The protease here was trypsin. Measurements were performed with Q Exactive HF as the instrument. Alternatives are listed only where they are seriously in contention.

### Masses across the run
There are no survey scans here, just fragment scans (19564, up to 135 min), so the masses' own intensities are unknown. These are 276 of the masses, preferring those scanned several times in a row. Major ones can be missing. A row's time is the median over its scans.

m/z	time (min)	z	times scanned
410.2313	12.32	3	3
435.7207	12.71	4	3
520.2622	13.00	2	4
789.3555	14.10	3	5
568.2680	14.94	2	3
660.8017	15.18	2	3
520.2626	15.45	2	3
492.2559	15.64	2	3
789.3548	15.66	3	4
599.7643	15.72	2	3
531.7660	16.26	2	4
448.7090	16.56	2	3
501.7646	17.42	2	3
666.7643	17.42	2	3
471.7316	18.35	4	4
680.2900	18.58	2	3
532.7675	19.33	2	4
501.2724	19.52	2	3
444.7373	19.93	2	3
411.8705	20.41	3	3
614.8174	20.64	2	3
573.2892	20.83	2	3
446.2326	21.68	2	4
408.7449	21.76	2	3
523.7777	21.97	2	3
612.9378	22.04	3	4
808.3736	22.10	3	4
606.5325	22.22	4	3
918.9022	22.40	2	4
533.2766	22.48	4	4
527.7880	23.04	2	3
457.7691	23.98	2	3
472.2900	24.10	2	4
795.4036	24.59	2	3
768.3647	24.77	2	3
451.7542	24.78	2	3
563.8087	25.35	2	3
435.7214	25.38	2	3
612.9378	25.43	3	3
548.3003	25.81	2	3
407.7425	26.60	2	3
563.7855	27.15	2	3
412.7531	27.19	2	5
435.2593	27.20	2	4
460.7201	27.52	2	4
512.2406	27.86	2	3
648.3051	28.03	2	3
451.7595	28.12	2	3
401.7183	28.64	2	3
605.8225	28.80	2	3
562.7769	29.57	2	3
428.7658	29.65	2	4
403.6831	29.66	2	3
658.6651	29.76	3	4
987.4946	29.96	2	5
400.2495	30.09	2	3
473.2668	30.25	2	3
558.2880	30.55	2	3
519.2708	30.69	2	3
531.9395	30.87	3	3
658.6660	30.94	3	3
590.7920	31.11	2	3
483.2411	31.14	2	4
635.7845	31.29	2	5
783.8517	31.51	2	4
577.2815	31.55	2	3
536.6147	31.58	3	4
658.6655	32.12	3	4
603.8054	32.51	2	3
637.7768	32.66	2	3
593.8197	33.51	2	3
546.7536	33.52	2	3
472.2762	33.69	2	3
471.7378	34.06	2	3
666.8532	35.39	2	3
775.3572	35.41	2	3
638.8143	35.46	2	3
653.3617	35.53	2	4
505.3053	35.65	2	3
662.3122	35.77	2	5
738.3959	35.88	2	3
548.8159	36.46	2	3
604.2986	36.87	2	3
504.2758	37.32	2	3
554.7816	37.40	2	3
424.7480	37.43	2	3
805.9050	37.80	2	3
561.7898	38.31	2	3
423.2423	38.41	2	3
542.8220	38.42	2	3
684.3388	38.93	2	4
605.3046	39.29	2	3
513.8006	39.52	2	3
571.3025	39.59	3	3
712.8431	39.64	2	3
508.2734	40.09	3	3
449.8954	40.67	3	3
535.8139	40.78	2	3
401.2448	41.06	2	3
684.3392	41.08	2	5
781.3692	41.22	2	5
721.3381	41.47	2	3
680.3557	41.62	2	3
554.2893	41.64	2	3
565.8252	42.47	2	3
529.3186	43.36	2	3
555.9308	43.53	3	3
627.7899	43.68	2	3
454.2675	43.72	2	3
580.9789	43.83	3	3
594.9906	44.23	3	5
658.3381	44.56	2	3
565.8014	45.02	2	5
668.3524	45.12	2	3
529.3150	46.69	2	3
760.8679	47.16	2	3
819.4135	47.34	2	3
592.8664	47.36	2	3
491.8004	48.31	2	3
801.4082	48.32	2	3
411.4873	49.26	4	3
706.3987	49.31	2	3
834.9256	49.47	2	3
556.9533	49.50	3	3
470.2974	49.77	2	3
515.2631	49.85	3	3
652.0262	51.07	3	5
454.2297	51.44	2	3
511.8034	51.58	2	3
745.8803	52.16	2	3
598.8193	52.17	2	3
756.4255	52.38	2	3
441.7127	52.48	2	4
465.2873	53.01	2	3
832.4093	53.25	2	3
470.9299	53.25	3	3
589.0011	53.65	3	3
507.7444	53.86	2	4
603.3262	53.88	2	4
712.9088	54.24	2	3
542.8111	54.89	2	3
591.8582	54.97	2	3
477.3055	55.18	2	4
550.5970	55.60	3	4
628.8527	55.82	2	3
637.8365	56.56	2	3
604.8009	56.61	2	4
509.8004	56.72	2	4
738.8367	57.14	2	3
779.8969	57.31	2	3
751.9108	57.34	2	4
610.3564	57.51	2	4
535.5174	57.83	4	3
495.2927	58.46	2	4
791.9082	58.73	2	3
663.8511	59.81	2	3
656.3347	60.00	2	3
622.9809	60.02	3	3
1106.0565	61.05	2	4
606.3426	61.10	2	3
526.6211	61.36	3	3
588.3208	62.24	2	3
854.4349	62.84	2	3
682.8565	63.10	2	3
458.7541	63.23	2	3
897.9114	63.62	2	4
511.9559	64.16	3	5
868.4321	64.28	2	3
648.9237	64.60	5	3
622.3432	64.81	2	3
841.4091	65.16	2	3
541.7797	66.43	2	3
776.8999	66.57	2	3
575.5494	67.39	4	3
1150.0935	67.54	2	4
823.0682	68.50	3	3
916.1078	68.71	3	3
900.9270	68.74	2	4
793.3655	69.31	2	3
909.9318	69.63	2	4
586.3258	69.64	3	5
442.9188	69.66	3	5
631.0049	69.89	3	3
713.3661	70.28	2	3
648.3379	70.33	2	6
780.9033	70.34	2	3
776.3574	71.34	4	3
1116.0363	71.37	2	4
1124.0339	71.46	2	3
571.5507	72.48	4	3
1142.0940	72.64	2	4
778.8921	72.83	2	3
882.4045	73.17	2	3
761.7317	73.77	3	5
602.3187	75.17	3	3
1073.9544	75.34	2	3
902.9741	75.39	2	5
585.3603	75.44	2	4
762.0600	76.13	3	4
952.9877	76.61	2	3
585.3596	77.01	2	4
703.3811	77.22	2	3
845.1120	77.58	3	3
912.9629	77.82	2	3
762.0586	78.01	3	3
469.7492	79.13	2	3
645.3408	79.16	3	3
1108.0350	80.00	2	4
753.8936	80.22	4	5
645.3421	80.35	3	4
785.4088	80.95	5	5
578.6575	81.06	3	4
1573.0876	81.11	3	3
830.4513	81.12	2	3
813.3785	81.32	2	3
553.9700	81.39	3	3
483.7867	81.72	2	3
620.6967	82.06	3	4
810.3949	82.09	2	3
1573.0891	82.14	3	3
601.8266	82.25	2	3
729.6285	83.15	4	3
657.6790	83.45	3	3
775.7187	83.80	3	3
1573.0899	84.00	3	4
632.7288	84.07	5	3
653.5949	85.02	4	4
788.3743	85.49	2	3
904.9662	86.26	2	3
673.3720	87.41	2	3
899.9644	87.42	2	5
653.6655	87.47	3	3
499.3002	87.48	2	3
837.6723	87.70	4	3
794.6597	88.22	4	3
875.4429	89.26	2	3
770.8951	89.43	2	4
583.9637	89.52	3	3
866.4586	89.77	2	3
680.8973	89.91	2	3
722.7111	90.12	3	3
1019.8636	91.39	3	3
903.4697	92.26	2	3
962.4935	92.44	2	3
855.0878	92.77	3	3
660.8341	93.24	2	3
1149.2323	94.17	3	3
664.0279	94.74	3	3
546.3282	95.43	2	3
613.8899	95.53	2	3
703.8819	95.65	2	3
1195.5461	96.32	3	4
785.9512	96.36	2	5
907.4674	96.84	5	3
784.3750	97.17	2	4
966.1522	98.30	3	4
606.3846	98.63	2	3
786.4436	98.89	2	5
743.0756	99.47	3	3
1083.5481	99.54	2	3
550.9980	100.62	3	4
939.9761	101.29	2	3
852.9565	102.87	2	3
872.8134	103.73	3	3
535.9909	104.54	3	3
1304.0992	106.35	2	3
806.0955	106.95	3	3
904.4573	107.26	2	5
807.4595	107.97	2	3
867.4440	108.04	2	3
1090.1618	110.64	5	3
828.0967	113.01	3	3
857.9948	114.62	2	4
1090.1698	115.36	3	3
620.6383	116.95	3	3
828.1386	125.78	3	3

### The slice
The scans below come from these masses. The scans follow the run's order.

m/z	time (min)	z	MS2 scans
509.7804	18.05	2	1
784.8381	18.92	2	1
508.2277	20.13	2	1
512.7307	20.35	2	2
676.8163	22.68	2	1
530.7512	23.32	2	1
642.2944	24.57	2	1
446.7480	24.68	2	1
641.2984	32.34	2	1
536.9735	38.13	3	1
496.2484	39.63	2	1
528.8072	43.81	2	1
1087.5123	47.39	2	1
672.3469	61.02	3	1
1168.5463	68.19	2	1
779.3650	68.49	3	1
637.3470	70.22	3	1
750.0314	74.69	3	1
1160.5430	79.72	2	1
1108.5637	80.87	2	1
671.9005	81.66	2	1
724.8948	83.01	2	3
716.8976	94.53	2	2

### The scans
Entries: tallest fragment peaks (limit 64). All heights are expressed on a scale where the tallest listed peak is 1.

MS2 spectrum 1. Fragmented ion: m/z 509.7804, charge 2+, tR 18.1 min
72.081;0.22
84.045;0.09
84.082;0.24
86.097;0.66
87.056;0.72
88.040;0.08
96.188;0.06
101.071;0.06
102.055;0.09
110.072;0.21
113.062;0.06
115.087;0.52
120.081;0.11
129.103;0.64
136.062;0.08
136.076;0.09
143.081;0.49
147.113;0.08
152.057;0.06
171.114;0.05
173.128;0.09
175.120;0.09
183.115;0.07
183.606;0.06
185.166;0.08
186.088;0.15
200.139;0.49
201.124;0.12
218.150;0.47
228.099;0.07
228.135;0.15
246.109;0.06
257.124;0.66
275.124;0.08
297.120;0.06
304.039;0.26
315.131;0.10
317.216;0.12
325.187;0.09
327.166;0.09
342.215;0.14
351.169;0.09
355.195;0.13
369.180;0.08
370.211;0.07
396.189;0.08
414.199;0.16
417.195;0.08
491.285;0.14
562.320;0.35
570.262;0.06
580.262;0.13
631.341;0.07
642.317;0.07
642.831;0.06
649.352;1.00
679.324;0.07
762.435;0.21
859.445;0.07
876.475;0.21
Ranked matches:
1. AANLSASSVKA 99%
Annotation: 72.081 is imm V, 84.082 is imm K-NH3, 86.097 is imm L/I, 87.056 is imm N, 115.087 is a2, 143.081 is b2, 186.088 is int(AN), 200.139 is y2-H2O, 201.124 is y2-NH3, 218.150 is y2, 228.099 is int(SAS-H2O), 228.135 is int(NL), 246.109 is int(SAS), 257.124 is b3, 317.216 is y3, 342.215 is a4, 370.211 is b4, 491.285 is y5, 562.320 is y6, 631.341 is y7-H2O, 649.352 is y7, 762.435 is y8, 859.445 is y9-NH3, 876.475 is y9

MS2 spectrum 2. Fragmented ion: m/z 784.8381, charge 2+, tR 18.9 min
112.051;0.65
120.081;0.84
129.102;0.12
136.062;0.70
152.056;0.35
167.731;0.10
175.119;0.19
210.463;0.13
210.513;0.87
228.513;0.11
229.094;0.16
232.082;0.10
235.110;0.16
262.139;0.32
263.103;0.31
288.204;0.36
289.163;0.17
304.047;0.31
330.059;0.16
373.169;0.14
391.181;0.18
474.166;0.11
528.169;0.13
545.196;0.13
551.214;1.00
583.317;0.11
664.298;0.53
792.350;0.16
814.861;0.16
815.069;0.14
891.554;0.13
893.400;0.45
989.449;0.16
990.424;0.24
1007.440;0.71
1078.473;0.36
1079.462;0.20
Ranked matches:
1. FDNNANTQIC[Carbamidomethyl]EDK 99%
Annotation: 120.081 is imm F, 129.102 is y1-H2O, 229.094 is int(NN), 235.110 is a2, 262.139 is y2, 263.103 is b2, 373.169 is y3-H2O, 391.181 is y3, 474.166 is b4-NH3, 545.196 is b5-NH3, 551.214 is y4, 664.298 is y5, 792.350 is y6, 893.400 is y7, 989.449 is y8-H2O, 990.424 is y8-NH3, 1007.440 is y8, 1078.473 is y9

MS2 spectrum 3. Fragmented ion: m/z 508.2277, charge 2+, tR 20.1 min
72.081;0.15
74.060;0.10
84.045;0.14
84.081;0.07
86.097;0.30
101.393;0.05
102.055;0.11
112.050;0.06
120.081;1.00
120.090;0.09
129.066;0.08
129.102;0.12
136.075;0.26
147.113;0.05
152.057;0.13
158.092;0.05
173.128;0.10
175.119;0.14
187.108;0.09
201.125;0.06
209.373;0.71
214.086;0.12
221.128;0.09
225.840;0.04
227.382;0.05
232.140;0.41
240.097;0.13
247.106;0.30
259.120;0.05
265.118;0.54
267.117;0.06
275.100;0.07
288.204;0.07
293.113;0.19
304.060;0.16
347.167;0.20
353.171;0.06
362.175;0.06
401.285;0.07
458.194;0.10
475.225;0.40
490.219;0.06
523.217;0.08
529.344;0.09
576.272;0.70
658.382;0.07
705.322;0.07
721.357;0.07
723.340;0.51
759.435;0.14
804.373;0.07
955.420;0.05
Ranked matches:
1. EYFTQDGR 99%
Annotation: 74.060 is imm T, 84.045 is imm E-H2O, 102.055 is a1, 120.081 is imm F, 136.075 is imm Y, 158.092 is y1-NH3, 175.119 is y1, 232.140 is y2, 265.118 is a2, 275.100 is b2-H2O, 293.113 is b2, 347.167 is y3, 353.171 is y6-H2O^2+, 362.175 is y6^2+, 458.194 is y4-NH3, 475.225 is y4, 523.217 is b4-H2O, 576.272 is y5, 723.340 is y6

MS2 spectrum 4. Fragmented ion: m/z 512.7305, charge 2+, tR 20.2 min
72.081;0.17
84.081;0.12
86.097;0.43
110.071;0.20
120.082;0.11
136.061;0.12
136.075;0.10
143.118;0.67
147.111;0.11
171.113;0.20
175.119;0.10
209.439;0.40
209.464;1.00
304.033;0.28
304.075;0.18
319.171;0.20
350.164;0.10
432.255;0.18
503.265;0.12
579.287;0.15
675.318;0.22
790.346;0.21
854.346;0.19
Ranked matches:
1. GLDC[Carbamidomethyl]M[Oxidation]LGSR 99%
Annotation: 86.097 is imm L/I, 143.118 is a2, 171.113 is b2, 175.119 is y1, 319.171 is y3, 432.255 is y4, 579.287 is y5, 675.318 is y6-CH4SO, 790.346 is y7-CH4SO, 854.346 is y7

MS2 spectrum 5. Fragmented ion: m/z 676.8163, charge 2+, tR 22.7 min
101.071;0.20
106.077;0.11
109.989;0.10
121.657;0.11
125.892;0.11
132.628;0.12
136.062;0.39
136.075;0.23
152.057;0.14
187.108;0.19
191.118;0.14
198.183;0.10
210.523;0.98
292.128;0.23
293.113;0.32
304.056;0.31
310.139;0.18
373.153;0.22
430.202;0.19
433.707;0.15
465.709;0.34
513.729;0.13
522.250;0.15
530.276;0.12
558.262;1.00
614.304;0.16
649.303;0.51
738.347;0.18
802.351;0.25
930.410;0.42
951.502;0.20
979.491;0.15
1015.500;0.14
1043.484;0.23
Ranked matches:
1. SRGEQPM[Oxidation]QLQY 98%
Annotation: 101.071 is imm Q, 136.075 is imm Y, 292.128 is y2-H2O, 293.113 is y2-NH3, 310.139 is y2, 373.153 is int(QPM[Oxidation]), 430.202 is b4, 465.709 is b8^2+, 522.250 is b9^2+, 558.262 is b5, 738.347 is b7-CH4SO, 802.351 is b7, 930.410 is b8, 979.491 is b9-CH4SO, 1015.500 is a9, 1043.484 is b9

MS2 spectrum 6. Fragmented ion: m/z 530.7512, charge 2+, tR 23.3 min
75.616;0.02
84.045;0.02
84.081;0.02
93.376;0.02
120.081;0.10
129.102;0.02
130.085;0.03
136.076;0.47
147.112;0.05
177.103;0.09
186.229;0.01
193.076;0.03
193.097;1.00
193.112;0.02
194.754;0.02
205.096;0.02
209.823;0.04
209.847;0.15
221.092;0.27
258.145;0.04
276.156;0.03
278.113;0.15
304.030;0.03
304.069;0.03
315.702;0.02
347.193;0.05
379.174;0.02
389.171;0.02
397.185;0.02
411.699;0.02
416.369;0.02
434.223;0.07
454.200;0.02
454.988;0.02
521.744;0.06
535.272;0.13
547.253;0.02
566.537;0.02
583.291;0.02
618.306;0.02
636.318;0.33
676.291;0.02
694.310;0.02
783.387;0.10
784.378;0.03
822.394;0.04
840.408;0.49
Ranked matches:
1. GYGFTTSAEK 99%
Annotation: 84.045 is imm E-H2O, 84.081 is imm K-NH3, 120.081 is imm F, 129.102 is y1-H2O, 130.085 is y1-NH3, 136.076 is imm Y, 147.112 is y1, 177.103 is int(GF-CO), 193.097 is a2, 205.096 is int(GF), 221.092 is b2, 258.145 is y2-H2O, 276.156 is y2, 278.113 is b3, 347.193 is y3, 411.699 is y8-H2O^2+, 434.223 is y4, 521.744 is precursor-H2O^2+, 535.272 is y5, 618.306 is y6-H2O, 636.318 is y6, 783.387 is y7, 822.394 is y8-H2O, 840.408 is y8

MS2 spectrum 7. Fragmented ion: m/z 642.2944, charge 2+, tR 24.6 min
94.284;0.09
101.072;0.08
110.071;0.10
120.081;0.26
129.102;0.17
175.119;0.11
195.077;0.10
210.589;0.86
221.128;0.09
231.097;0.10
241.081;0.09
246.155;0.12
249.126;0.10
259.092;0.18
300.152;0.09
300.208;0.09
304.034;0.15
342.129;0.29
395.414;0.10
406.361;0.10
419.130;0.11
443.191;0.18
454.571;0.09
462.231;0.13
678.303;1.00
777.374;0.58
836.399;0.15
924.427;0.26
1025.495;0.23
Ranked matches:
1. EETFVSESEAR 99%
Annotation: 120.081 is imm F, 175.119 is y1, 231.097 is a2, 241.081 is b2-H2O, 246.155 is y2, 259.092 is b2, 342.129 is b3-H2O, 462.231 is y4, 678.303 is y6, 777.374 is y7, 924.427 is y8, 1025.495 is y9

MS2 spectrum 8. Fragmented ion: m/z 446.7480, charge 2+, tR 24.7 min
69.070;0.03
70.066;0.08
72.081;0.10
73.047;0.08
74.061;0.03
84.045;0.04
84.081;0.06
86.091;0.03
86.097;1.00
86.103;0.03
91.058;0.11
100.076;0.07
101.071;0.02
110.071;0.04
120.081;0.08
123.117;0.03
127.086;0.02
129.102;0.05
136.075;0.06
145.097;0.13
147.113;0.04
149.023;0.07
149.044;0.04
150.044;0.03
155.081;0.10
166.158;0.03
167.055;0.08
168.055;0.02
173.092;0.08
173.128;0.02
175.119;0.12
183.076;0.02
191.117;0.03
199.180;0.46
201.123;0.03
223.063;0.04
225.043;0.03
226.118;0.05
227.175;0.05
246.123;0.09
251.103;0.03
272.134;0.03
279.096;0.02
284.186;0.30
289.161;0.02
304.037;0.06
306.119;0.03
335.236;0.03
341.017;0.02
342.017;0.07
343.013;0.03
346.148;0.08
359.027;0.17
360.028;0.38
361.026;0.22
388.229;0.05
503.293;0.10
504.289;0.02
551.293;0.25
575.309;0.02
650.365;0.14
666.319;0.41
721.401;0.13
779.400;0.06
Ranked matches:
1. IIDYVNR 99%
Annotation: 72.081 is imm V, 86.097 is imm L/I, 136.075 is imm Y, 175.119 is y1, 199.180 is a2, 227.175 is b2, 251.103 is int(DY-CO), 272.134 is y2-NH3, 279.096 is int(DY), 289.161 is y2, 388.229 is y3, 551.293 is y4, 666.319 is y5, 779.400 is y6

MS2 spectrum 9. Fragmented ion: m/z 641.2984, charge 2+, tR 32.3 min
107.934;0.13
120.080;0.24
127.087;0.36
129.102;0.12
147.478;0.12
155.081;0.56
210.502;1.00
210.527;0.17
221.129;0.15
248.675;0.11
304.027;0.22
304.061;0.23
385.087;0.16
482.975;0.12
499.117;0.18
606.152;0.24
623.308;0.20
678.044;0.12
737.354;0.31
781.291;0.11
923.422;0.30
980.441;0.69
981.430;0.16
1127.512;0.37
Ranked matches:
1. GPFGGENGEYVR 90%
Annotation: 120.080 is imm F, 127.087 is a2, 155.081 is b2, 623.308 is y5, 737.354 is y6, 923.422 is y8, 980.441 is y9, 1127.512 is y10

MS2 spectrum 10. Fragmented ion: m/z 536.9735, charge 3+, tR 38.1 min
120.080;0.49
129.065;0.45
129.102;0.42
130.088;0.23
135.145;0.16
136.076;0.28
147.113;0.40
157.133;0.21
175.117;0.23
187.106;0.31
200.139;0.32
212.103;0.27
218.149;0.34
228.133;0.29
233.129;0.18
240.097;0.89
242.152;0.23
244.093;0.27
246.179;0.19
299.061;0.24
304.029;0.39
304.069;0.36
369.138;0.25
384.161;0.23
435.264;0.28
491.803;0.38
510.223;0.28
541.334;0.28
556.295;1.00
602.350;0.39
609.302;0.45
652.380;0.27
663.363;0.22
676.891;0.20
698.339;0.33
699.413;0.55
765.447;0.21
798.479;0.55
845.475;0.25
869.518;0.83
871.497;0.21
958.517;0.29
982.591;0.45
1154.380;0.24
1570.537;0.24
Ranked matches:
1. QQEAAVLAVVRPEAK 99%
Annotation: 129.102 is y1-H2O, 130.088 is y1-NH3, 147.113 is y1, 200.139 is y2-H2O, 218.149 is y2, 240.097 is b2-NH3, 369.138 is b3-NH3, 435.264 is y8^2+, 491.803 is y9^2+, 510.223 is b5-H2O, 541.334 is y10^2+, 609.302 is b6-H2O, 676.891 is y13^2+, 699.413 is y6, 798.479 is y7, 869.518 is y8, 982.591 is y9

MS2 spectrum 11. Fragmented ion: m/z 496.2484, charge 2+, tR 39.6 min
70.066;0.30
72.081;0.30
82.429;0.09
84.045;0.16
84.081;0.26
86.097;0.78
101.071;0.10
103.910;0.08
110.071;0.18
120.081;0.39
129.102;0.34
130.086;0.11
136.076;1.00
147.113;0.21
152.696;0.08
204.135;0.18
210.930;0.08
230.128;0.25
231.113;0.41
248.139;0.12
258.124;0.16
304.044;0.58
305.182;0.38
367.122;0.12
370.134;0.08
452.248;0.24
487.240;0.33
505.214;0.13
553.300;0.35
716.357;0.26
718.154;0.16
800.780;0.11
Ranked matches:
1. QFYTFTGK 99%
Annotation: 84.045 is imm Q-NH3, 84.081 is imm K-NH3, 101.071 is a1, 120.081 is imm F, 129.102 is y1-H2O, 130.086 is y1-NH3, 136.076 is imm Y, 147.113 is y1, 204.135 is y2, 248.139 is a2, 258.124 is b2-H2O, 305.182 is y3, 452.248 is y4, 487.240 is precursor-H2O^2+, 553.300 is y5, 716.357 is y6

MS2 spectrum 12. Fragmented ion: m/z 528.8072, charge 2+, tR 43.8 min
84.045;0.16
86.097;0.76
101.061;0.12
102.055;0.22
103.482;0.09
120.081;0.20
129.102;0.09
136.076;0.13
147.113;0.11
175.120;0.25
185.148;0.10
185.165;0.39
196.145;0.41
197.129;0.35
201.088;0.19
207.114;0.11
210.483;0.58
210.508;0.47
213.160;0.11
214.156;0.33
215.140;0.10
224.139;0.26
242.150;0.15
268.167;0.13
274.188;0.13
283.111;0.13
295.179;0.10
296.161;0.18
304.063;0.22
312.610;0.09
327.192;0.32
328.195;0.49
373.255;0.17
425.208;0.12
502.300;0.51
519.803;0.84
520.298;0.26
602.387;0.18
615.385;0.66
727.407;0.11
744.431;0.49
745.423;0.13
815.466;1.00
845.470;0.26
Ranked matches:
1. QLAELEVVR 99%
Annotation: 84.045 is imm E-H2O, 86.097 is imm L/I, 102.055 is imm E, 175.120 is y1, 201.088 is int(AE), 214.156 is a2, 224.139 is b2-H2O, 242.150 is b2, 274.188 is y2, 295.179 is b3-H2O, 296.161 is b3-NH3, 373.255 is y3, 425.208 is b4-NH3, 502.300 is y4, 519.803 is precursor-H2O^2+, 520.298 is precursor-NH3^2+, 615.385 is y5, 727.407 is y6-NH3, 744.431 is y6, 815.466 is y7

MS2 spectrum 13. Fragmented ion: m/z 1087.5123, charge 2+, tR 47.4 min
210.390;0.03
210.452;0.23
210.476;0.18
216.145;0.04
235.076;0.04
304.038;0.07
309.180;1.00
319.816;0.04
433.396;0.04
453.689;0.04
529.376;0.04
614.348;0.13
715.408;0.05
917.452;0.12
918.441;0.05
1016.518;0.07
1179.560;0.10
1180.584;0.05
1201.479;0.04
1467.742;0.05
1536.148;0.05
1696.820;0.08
Ranked matches:
1. M[Oxidation]SGSVETSSIYVSDTPEQIK 90%
Annotation: 235.076 is b2, 614.348 is y5, 917.452 is y8, 1016.518 is y9, 1696.820 is y15

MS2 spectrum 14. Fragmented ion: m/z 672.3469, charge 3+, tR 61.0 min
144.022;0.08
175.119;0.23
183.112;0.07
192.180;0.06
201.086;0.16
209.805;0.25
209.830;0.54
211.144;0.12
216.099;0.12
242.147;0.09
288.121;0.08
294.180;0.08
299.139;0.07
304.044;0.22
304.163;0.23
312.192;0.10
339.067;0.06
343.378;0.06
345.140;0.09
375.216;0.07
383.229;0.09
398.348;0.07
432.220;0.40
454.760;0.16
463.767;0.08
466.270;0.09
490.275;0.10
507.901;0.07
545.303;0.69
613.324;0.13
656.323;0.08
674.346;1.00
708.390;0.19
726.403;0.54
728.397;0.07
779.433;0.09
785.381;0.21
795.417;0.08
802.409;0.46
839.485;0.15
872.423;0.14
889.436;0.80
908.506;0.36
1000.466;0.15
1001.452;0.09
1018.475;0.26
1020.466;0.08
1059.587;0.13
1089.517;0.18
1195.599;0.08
Ranked matches:
1. IPLTATELSAESQEIQER 98%
Annotation: 175.119 is y1, 201.086 is int(AE), 211.144 is b2, 216.099 is int(SQ), 242.147 is int(IQ), 288.121 is int(SAE), 294.180 is int(PLT-H2O), 304.163 is y2, 312.192 is int(PLT), 345.140 is int(ESQ), 383.229 is int(PLTA), 432.220 is y3, 545.303 is y4, 674.346 is y5, 708.390 is b7-H2O, 726.403 is b7, 785.381 is y6-NH3, 802.409 is y6, 839.485 is b8, 889.436 is y7, 908.506 is b9-H2O, 1000.466 is y8-H2O, 1001.452 is y8-NH3, 1018.475 is y8, 1089.517 is y9

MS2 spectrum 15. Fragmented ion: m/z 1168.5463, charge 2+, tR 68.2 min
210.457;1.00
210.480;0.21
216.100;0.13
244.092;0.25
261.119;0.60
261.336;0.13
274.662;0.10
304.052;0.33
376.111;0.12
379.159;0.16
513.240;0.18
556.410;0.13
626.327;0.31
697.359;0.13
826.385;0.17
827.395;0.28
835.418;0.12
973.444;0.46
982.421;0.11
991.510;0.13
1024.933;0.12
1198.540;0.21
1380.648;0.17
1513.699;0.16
Ranked matches:
1. FEVHIAEM[Oxidation]PQSIDASQYINQ 90%
Annotation: 244.092 is y2-NH3, 261.119 is y2, 379.159 is int(SQY), 513.240 is b4, 626.327 is b5, 697.359 is b6, 827.395 is b15-H2O^2+, 973.444 is b8, 1198.540 is b10, 1380.648 is b12-H2O, 1513.699 is b13

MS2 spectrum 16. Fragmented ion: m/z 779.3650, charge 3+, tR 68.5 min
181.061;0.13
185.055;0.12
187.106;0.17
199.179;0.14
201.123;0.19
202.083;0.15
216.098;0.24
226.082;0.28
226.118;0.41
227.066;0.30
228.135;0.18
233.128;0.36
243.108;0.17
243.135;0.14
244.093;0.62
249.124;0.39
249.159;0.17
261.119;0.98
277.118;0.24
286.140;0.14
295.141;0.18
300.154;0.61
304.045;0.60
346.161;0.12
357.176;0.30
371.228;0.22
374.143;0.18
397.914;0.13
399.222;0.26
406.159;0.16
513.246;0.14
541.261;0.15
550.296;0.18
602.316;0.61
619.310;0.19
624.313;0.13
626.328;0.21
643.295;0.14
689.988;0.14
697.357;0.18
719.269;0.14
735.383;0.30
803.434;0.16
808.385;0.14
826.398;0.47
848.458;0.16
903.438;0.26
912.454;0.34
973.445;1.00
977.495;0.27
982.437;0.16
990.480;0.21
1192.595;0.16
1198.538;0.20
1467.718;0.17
The same neutral mass as scan 15, in a different charge state and at about the same time. Recurring here: that scan's b4, b5, b6, b8, b10 and y2.
Ranked matches:
1. FEVHIAEM[Oxidation]PQSIDASQYINQ 90%
Annotation: 243.108 is y2-H2O, 244.093 is y2-NH3, 249.124 is a2, 261.119 is y2, 277.118 is b2, 300.154 is int(IDA), 357.176 is y3-NH3, 513.246 is b4, 541.261 is int(PQSID), 626.328 is b5, 643.295 is b11^2+, 697.357 is b6, 808.385 is b7-H2O, 826.398 is b7, 973.445 is b8, 1198.538 is b10

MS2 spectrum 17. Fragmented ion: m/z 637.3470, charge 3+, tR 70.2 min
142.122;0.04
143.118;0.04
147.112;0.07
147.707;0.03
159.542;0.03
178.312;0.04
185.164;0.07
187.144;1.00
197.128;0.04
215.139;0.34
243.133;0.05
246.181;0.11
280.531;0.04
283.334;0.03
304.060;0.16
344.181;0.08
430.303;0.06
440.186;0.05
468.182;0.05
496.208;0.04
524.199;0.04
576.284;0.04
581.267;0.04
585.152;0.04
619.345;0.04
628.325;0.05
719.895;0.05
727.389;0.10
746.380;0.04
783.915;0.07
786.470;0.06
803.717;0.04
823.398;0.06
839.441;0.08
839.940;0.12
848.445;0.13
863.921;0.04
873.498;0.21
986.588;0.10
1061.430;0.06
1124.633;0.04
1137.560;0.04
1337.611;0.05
Ranked matches:
1. TLELTDNHISGGLEALVK 99%
Annotation: 147.112 is y1, 187.144 is a2, 197.128 is b2-H2O, 215.139 is b2, 243.133 is int(LE), 246.181 is y2, 344.181 is b3, 430.303 is y4, 468.182 is int(TDNH), 619.345 is y12^2+, 727.389 is y14^2+, 783.915 is y15^2+, 786.470 is y8, 839.441 is y16-H2O^2+, 839.940 is y16-NH3^2+, 848.445 is y16^2+, 873.498 is y9, 986.588 is y10

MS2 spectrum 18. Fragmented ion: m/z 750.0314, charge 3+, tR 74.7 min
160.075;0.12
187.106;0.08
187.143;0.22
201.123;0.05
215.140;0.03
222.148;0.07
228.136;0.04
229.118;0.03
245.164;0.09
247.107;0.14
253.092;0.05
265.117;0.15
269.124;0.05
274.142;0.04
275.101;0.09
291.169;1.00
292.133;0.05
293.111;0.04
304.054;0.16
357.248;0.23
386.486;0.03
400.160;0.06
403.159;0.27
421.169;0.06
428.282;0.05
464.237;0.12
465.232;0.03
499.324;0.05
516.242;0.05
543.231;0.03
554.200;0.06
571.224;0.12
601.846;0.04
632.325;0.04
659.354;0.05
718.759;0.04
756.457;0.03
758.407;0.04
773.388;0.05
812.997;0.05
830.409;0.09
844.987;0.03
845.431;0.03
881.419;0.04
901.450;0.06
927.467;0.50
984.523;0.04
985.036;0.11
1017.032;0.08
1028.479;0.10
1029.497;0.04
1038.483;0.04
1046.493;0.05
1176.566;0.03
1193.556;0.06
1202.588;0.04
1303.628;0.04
Ranked matches:
1. EYQIIDHFFQPGNC[Carbamidomethyl]AAPLK 99%
Annotation: 201.123 is int(ID-CO), 229.118 is int(ID), 253.092 is int(DH), 265.117 is a2, 269.124 is int(PGN), 275.101 is b2-H2O, 293.111 is b2, 357.248 is y3, 400.160 is int(DHF), 403.159 is b3-H2O, 421.169 is b3, 428.282 is y4, 464.237 is y9^2+, 499.324 is y5, 516.242 is b4-H2O, 571.224 is int(PGNC[Carbamidomethyl]AA), 659.354 is y6, 773.388 is y7, 830.409 is y8, 881.419 is b7-H2O, 927.467 is y9, 1028.479 is b8-H2O, 1038.483 is y10-NH3, 1046.493 is b8, 1193.556 is b9, 1202.588 is y11

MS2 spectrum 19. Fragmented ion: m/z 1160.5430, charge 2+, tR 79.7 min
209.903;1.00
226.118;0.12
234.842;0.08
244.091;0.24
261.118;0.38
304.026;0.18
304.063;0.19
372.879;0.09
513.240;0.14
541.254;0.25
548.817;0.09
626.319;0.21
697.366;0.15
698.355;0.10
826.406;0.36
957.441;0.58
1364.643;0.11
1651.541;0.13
Against scan 16, this peptide measures about 16.00 Da lighter. Recurring here: that scan's b4, b5, b6, b7 and y2. Shifted by that mass: scan 16's b8 to 957.441.
Ranked matches:
1. FEVHIAEMPQSIDASQYINQ 90%
Annotation: 226.118 is int(PQ), 244.091 is y2-NH3, 261.118 is y2, 513.240 is b4, 541.254 is int(PQSID), 626.319 is b5, 697.366 is b6, 826.406 is b7, 957.441 is b8, 1364.643 is b12-H2O

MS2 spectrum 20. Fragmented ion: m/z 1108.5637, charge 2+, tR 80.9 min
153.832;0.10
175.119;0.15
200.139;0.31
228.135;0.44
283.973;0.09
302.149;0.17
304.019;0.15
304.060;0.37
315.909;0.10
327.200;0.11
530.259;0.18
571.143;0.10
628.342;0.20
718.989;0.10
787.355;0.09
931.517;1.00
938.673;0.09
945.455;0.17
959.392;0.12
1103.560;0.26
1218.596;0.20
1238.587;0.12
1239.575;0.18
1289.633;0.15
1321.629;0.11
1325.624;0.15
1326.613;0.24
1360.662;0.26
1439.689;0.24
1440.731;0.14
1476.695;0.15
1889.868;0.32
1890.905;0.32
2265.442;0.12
Ranked matches:
1. NIVPFGLDAADGDPSLSATTVR 90%
Annotation: 175.119 is y1, 200.139 is a2, 228.135 is b2, 302.149 is int(PFG), 327.200 is b3, 530.259 is int(PFGLD), 628.342 is b6, 931.517 is y9, 945.455 is y19^2+, 1103.560 is y11, 1218.596 is y12, 1289.633 is y13, 1360.662 is y14

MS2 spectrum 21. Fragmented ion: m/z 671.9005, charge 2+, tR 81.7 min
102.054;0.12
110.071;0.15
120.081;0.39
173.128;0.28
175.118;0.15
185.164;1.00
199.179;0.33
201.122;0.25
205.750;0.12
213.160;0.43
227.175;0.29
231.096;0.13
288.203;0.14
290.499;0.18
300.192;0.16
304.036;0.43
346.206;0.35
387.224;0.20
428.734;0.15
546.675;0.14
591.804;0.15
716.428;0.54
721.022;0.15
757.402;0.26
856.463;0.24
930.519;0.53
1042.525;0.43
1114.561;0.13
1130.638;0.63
Ranked matches:
1. LVSLDVGSLIAGAK 90%
Annotation: 185.164 is a2, 199.179 is int(LI-CO), 201.122 is y2-NH3, 213.160 is b2, 227.175 is int(LI), 300.192 is b3, 346.206 is y4, 716.428 is y8, 930.519 is y10, 1130.638 is y12

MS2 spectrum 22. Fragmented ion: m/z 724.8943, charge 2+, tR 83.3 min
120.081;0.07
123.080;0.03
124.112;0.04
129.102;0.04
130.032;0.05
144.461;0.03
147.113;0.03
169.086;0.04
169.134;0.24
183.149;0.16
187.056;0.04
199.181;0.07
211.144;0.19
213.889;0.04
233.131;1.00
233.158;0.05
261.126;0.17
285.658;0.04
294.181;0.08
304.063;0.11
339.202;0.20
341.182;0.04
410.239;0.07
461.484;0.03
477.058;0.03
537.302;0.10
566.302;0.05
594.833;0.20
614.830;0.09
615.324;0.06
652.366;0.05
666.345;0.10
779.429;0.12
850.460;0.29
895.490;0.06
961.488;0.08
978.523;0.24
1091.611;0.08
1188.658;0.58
Ranked matches:
1. M[Oxidation]LPLQALETAAFK 99%
Annotation: 120.081 is imm F, 129.102 is y1-H2O, 147.113 is y1, 183.149 is int(LP-CO), 211.144 is int(LP), 233.131 is a2, 261.126 is b2, 294.181 is y2, 339.202 is int(PLQ), 410.239 is int(PLQA), 537.302 is y5, 594.833 is y11^2+, 652.366 is int(PLQALE), 666.345 is y6, 779.429 is y7, 850.460 is y8, 961.488 is y9-NH3, 978.523 is y9, 1091.611 is y10, 1188.658 is y11

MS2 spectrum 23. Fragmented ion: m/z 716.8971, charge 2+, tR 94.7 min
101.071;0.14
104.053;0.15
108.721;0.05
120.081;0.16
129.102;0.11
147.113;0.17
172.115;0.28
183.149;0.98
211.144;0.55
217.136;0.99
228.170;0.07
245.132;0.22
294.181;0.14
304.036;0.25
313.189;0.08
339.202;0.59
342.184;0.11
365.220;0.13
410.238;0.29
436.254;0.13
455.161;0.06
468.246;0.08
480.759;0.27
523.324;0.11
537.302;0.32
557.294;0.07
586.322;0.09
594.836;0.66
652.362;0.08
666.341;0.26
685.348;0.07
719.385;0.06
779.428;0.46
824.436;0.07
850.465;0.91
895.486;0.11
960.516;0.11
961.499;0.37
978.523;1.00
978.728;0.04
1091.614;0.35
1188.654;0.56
Against scan 22, the neutral mass is about 15.99 Da lighter. Shared peaks include that scan's y5, y6, y7, y8, y9, y10, y11 and y11^2+. Shifted by that mass: scan 22's b2 to 245.132.
Ranked matches:
1. MLPLQALETAAFK 99%
Annotation: 101.071 is imm Q, 104.053 is imm M, 120.081 is imm F, 129.102 is y1-H2O, 147.113 is y1, 183.149 is int(LP-CO), 211.144 is int(LP), 217.136 is a2, 245.132 is b2, 294.181 is y2, 339.202 is int(PLQ), 342.184 is b3, 365.220 is y3, 410.238 is int(PLQA), 436.254 is y4, 480.759 is y9-H2O^2+, 523.324 is int(PLQAL), 537.302 is y5, 586.322 is y11-NH3^2+, 594.836 is y11^2+, 652.362 is int(PLQALE), 666.341 is y6, 779.428 is y7, 850.465 is y8, 960.516 is y9-H2O, 961.499 is y9-NH3, 978.523 is y9, 1091.614 is y10, 1188.654 is y11

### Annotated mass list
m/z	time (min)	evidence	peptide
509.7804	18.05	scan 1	AANLSASSVKA
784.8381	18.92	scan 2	FDNNANTQIC[Carbamidomethyl]EDK
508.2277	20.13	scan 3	EYFTQDGR
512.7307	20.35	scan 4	GLDC[Carbamidomethyl]M[Oxidation]LGSR
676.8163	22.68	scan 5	SRGEQPM[Oxidation]QLQY
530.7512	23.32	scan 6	GYGFTTSAEK
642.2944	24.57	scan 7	EETFVSESEAR
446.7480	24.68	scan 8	IIDYVNR
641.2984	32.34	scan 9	GPFGGENGEYVR
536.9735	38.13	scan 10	QQEAAVLAVVRPEAK
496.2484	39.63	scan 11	QFYTFTGK
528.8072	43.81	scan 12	QLAELEVVR
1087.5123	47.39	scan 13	M[Oxidation]SGSVETSSIYVSDTPEQIK
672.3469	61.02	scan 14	IPLTATELSAESQEIQER
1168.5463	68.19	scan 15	FEVHIAEM[Oxidation]PQSIDASQYINQ
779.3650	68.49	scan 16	FEVHIAEM[Oxidation]PQSIDASQYINQ
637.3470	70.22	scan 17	TLELTDNHISGGLEALVK
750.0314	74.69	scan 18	EYQIIDHFFQPGNC[Carbamidomethyl]AAPLK
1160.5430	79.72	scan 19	FEVHIAEMPQSIDASQYINQ
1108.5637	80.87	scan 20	NIVPFGLDAADGDPSLSATTVR
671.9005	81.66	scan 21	LVSLDVGSLIAGAK
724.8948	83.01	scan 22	M[Oxidation]LPLQALETAAFK
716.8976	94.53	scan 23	MLPLQALETAAFK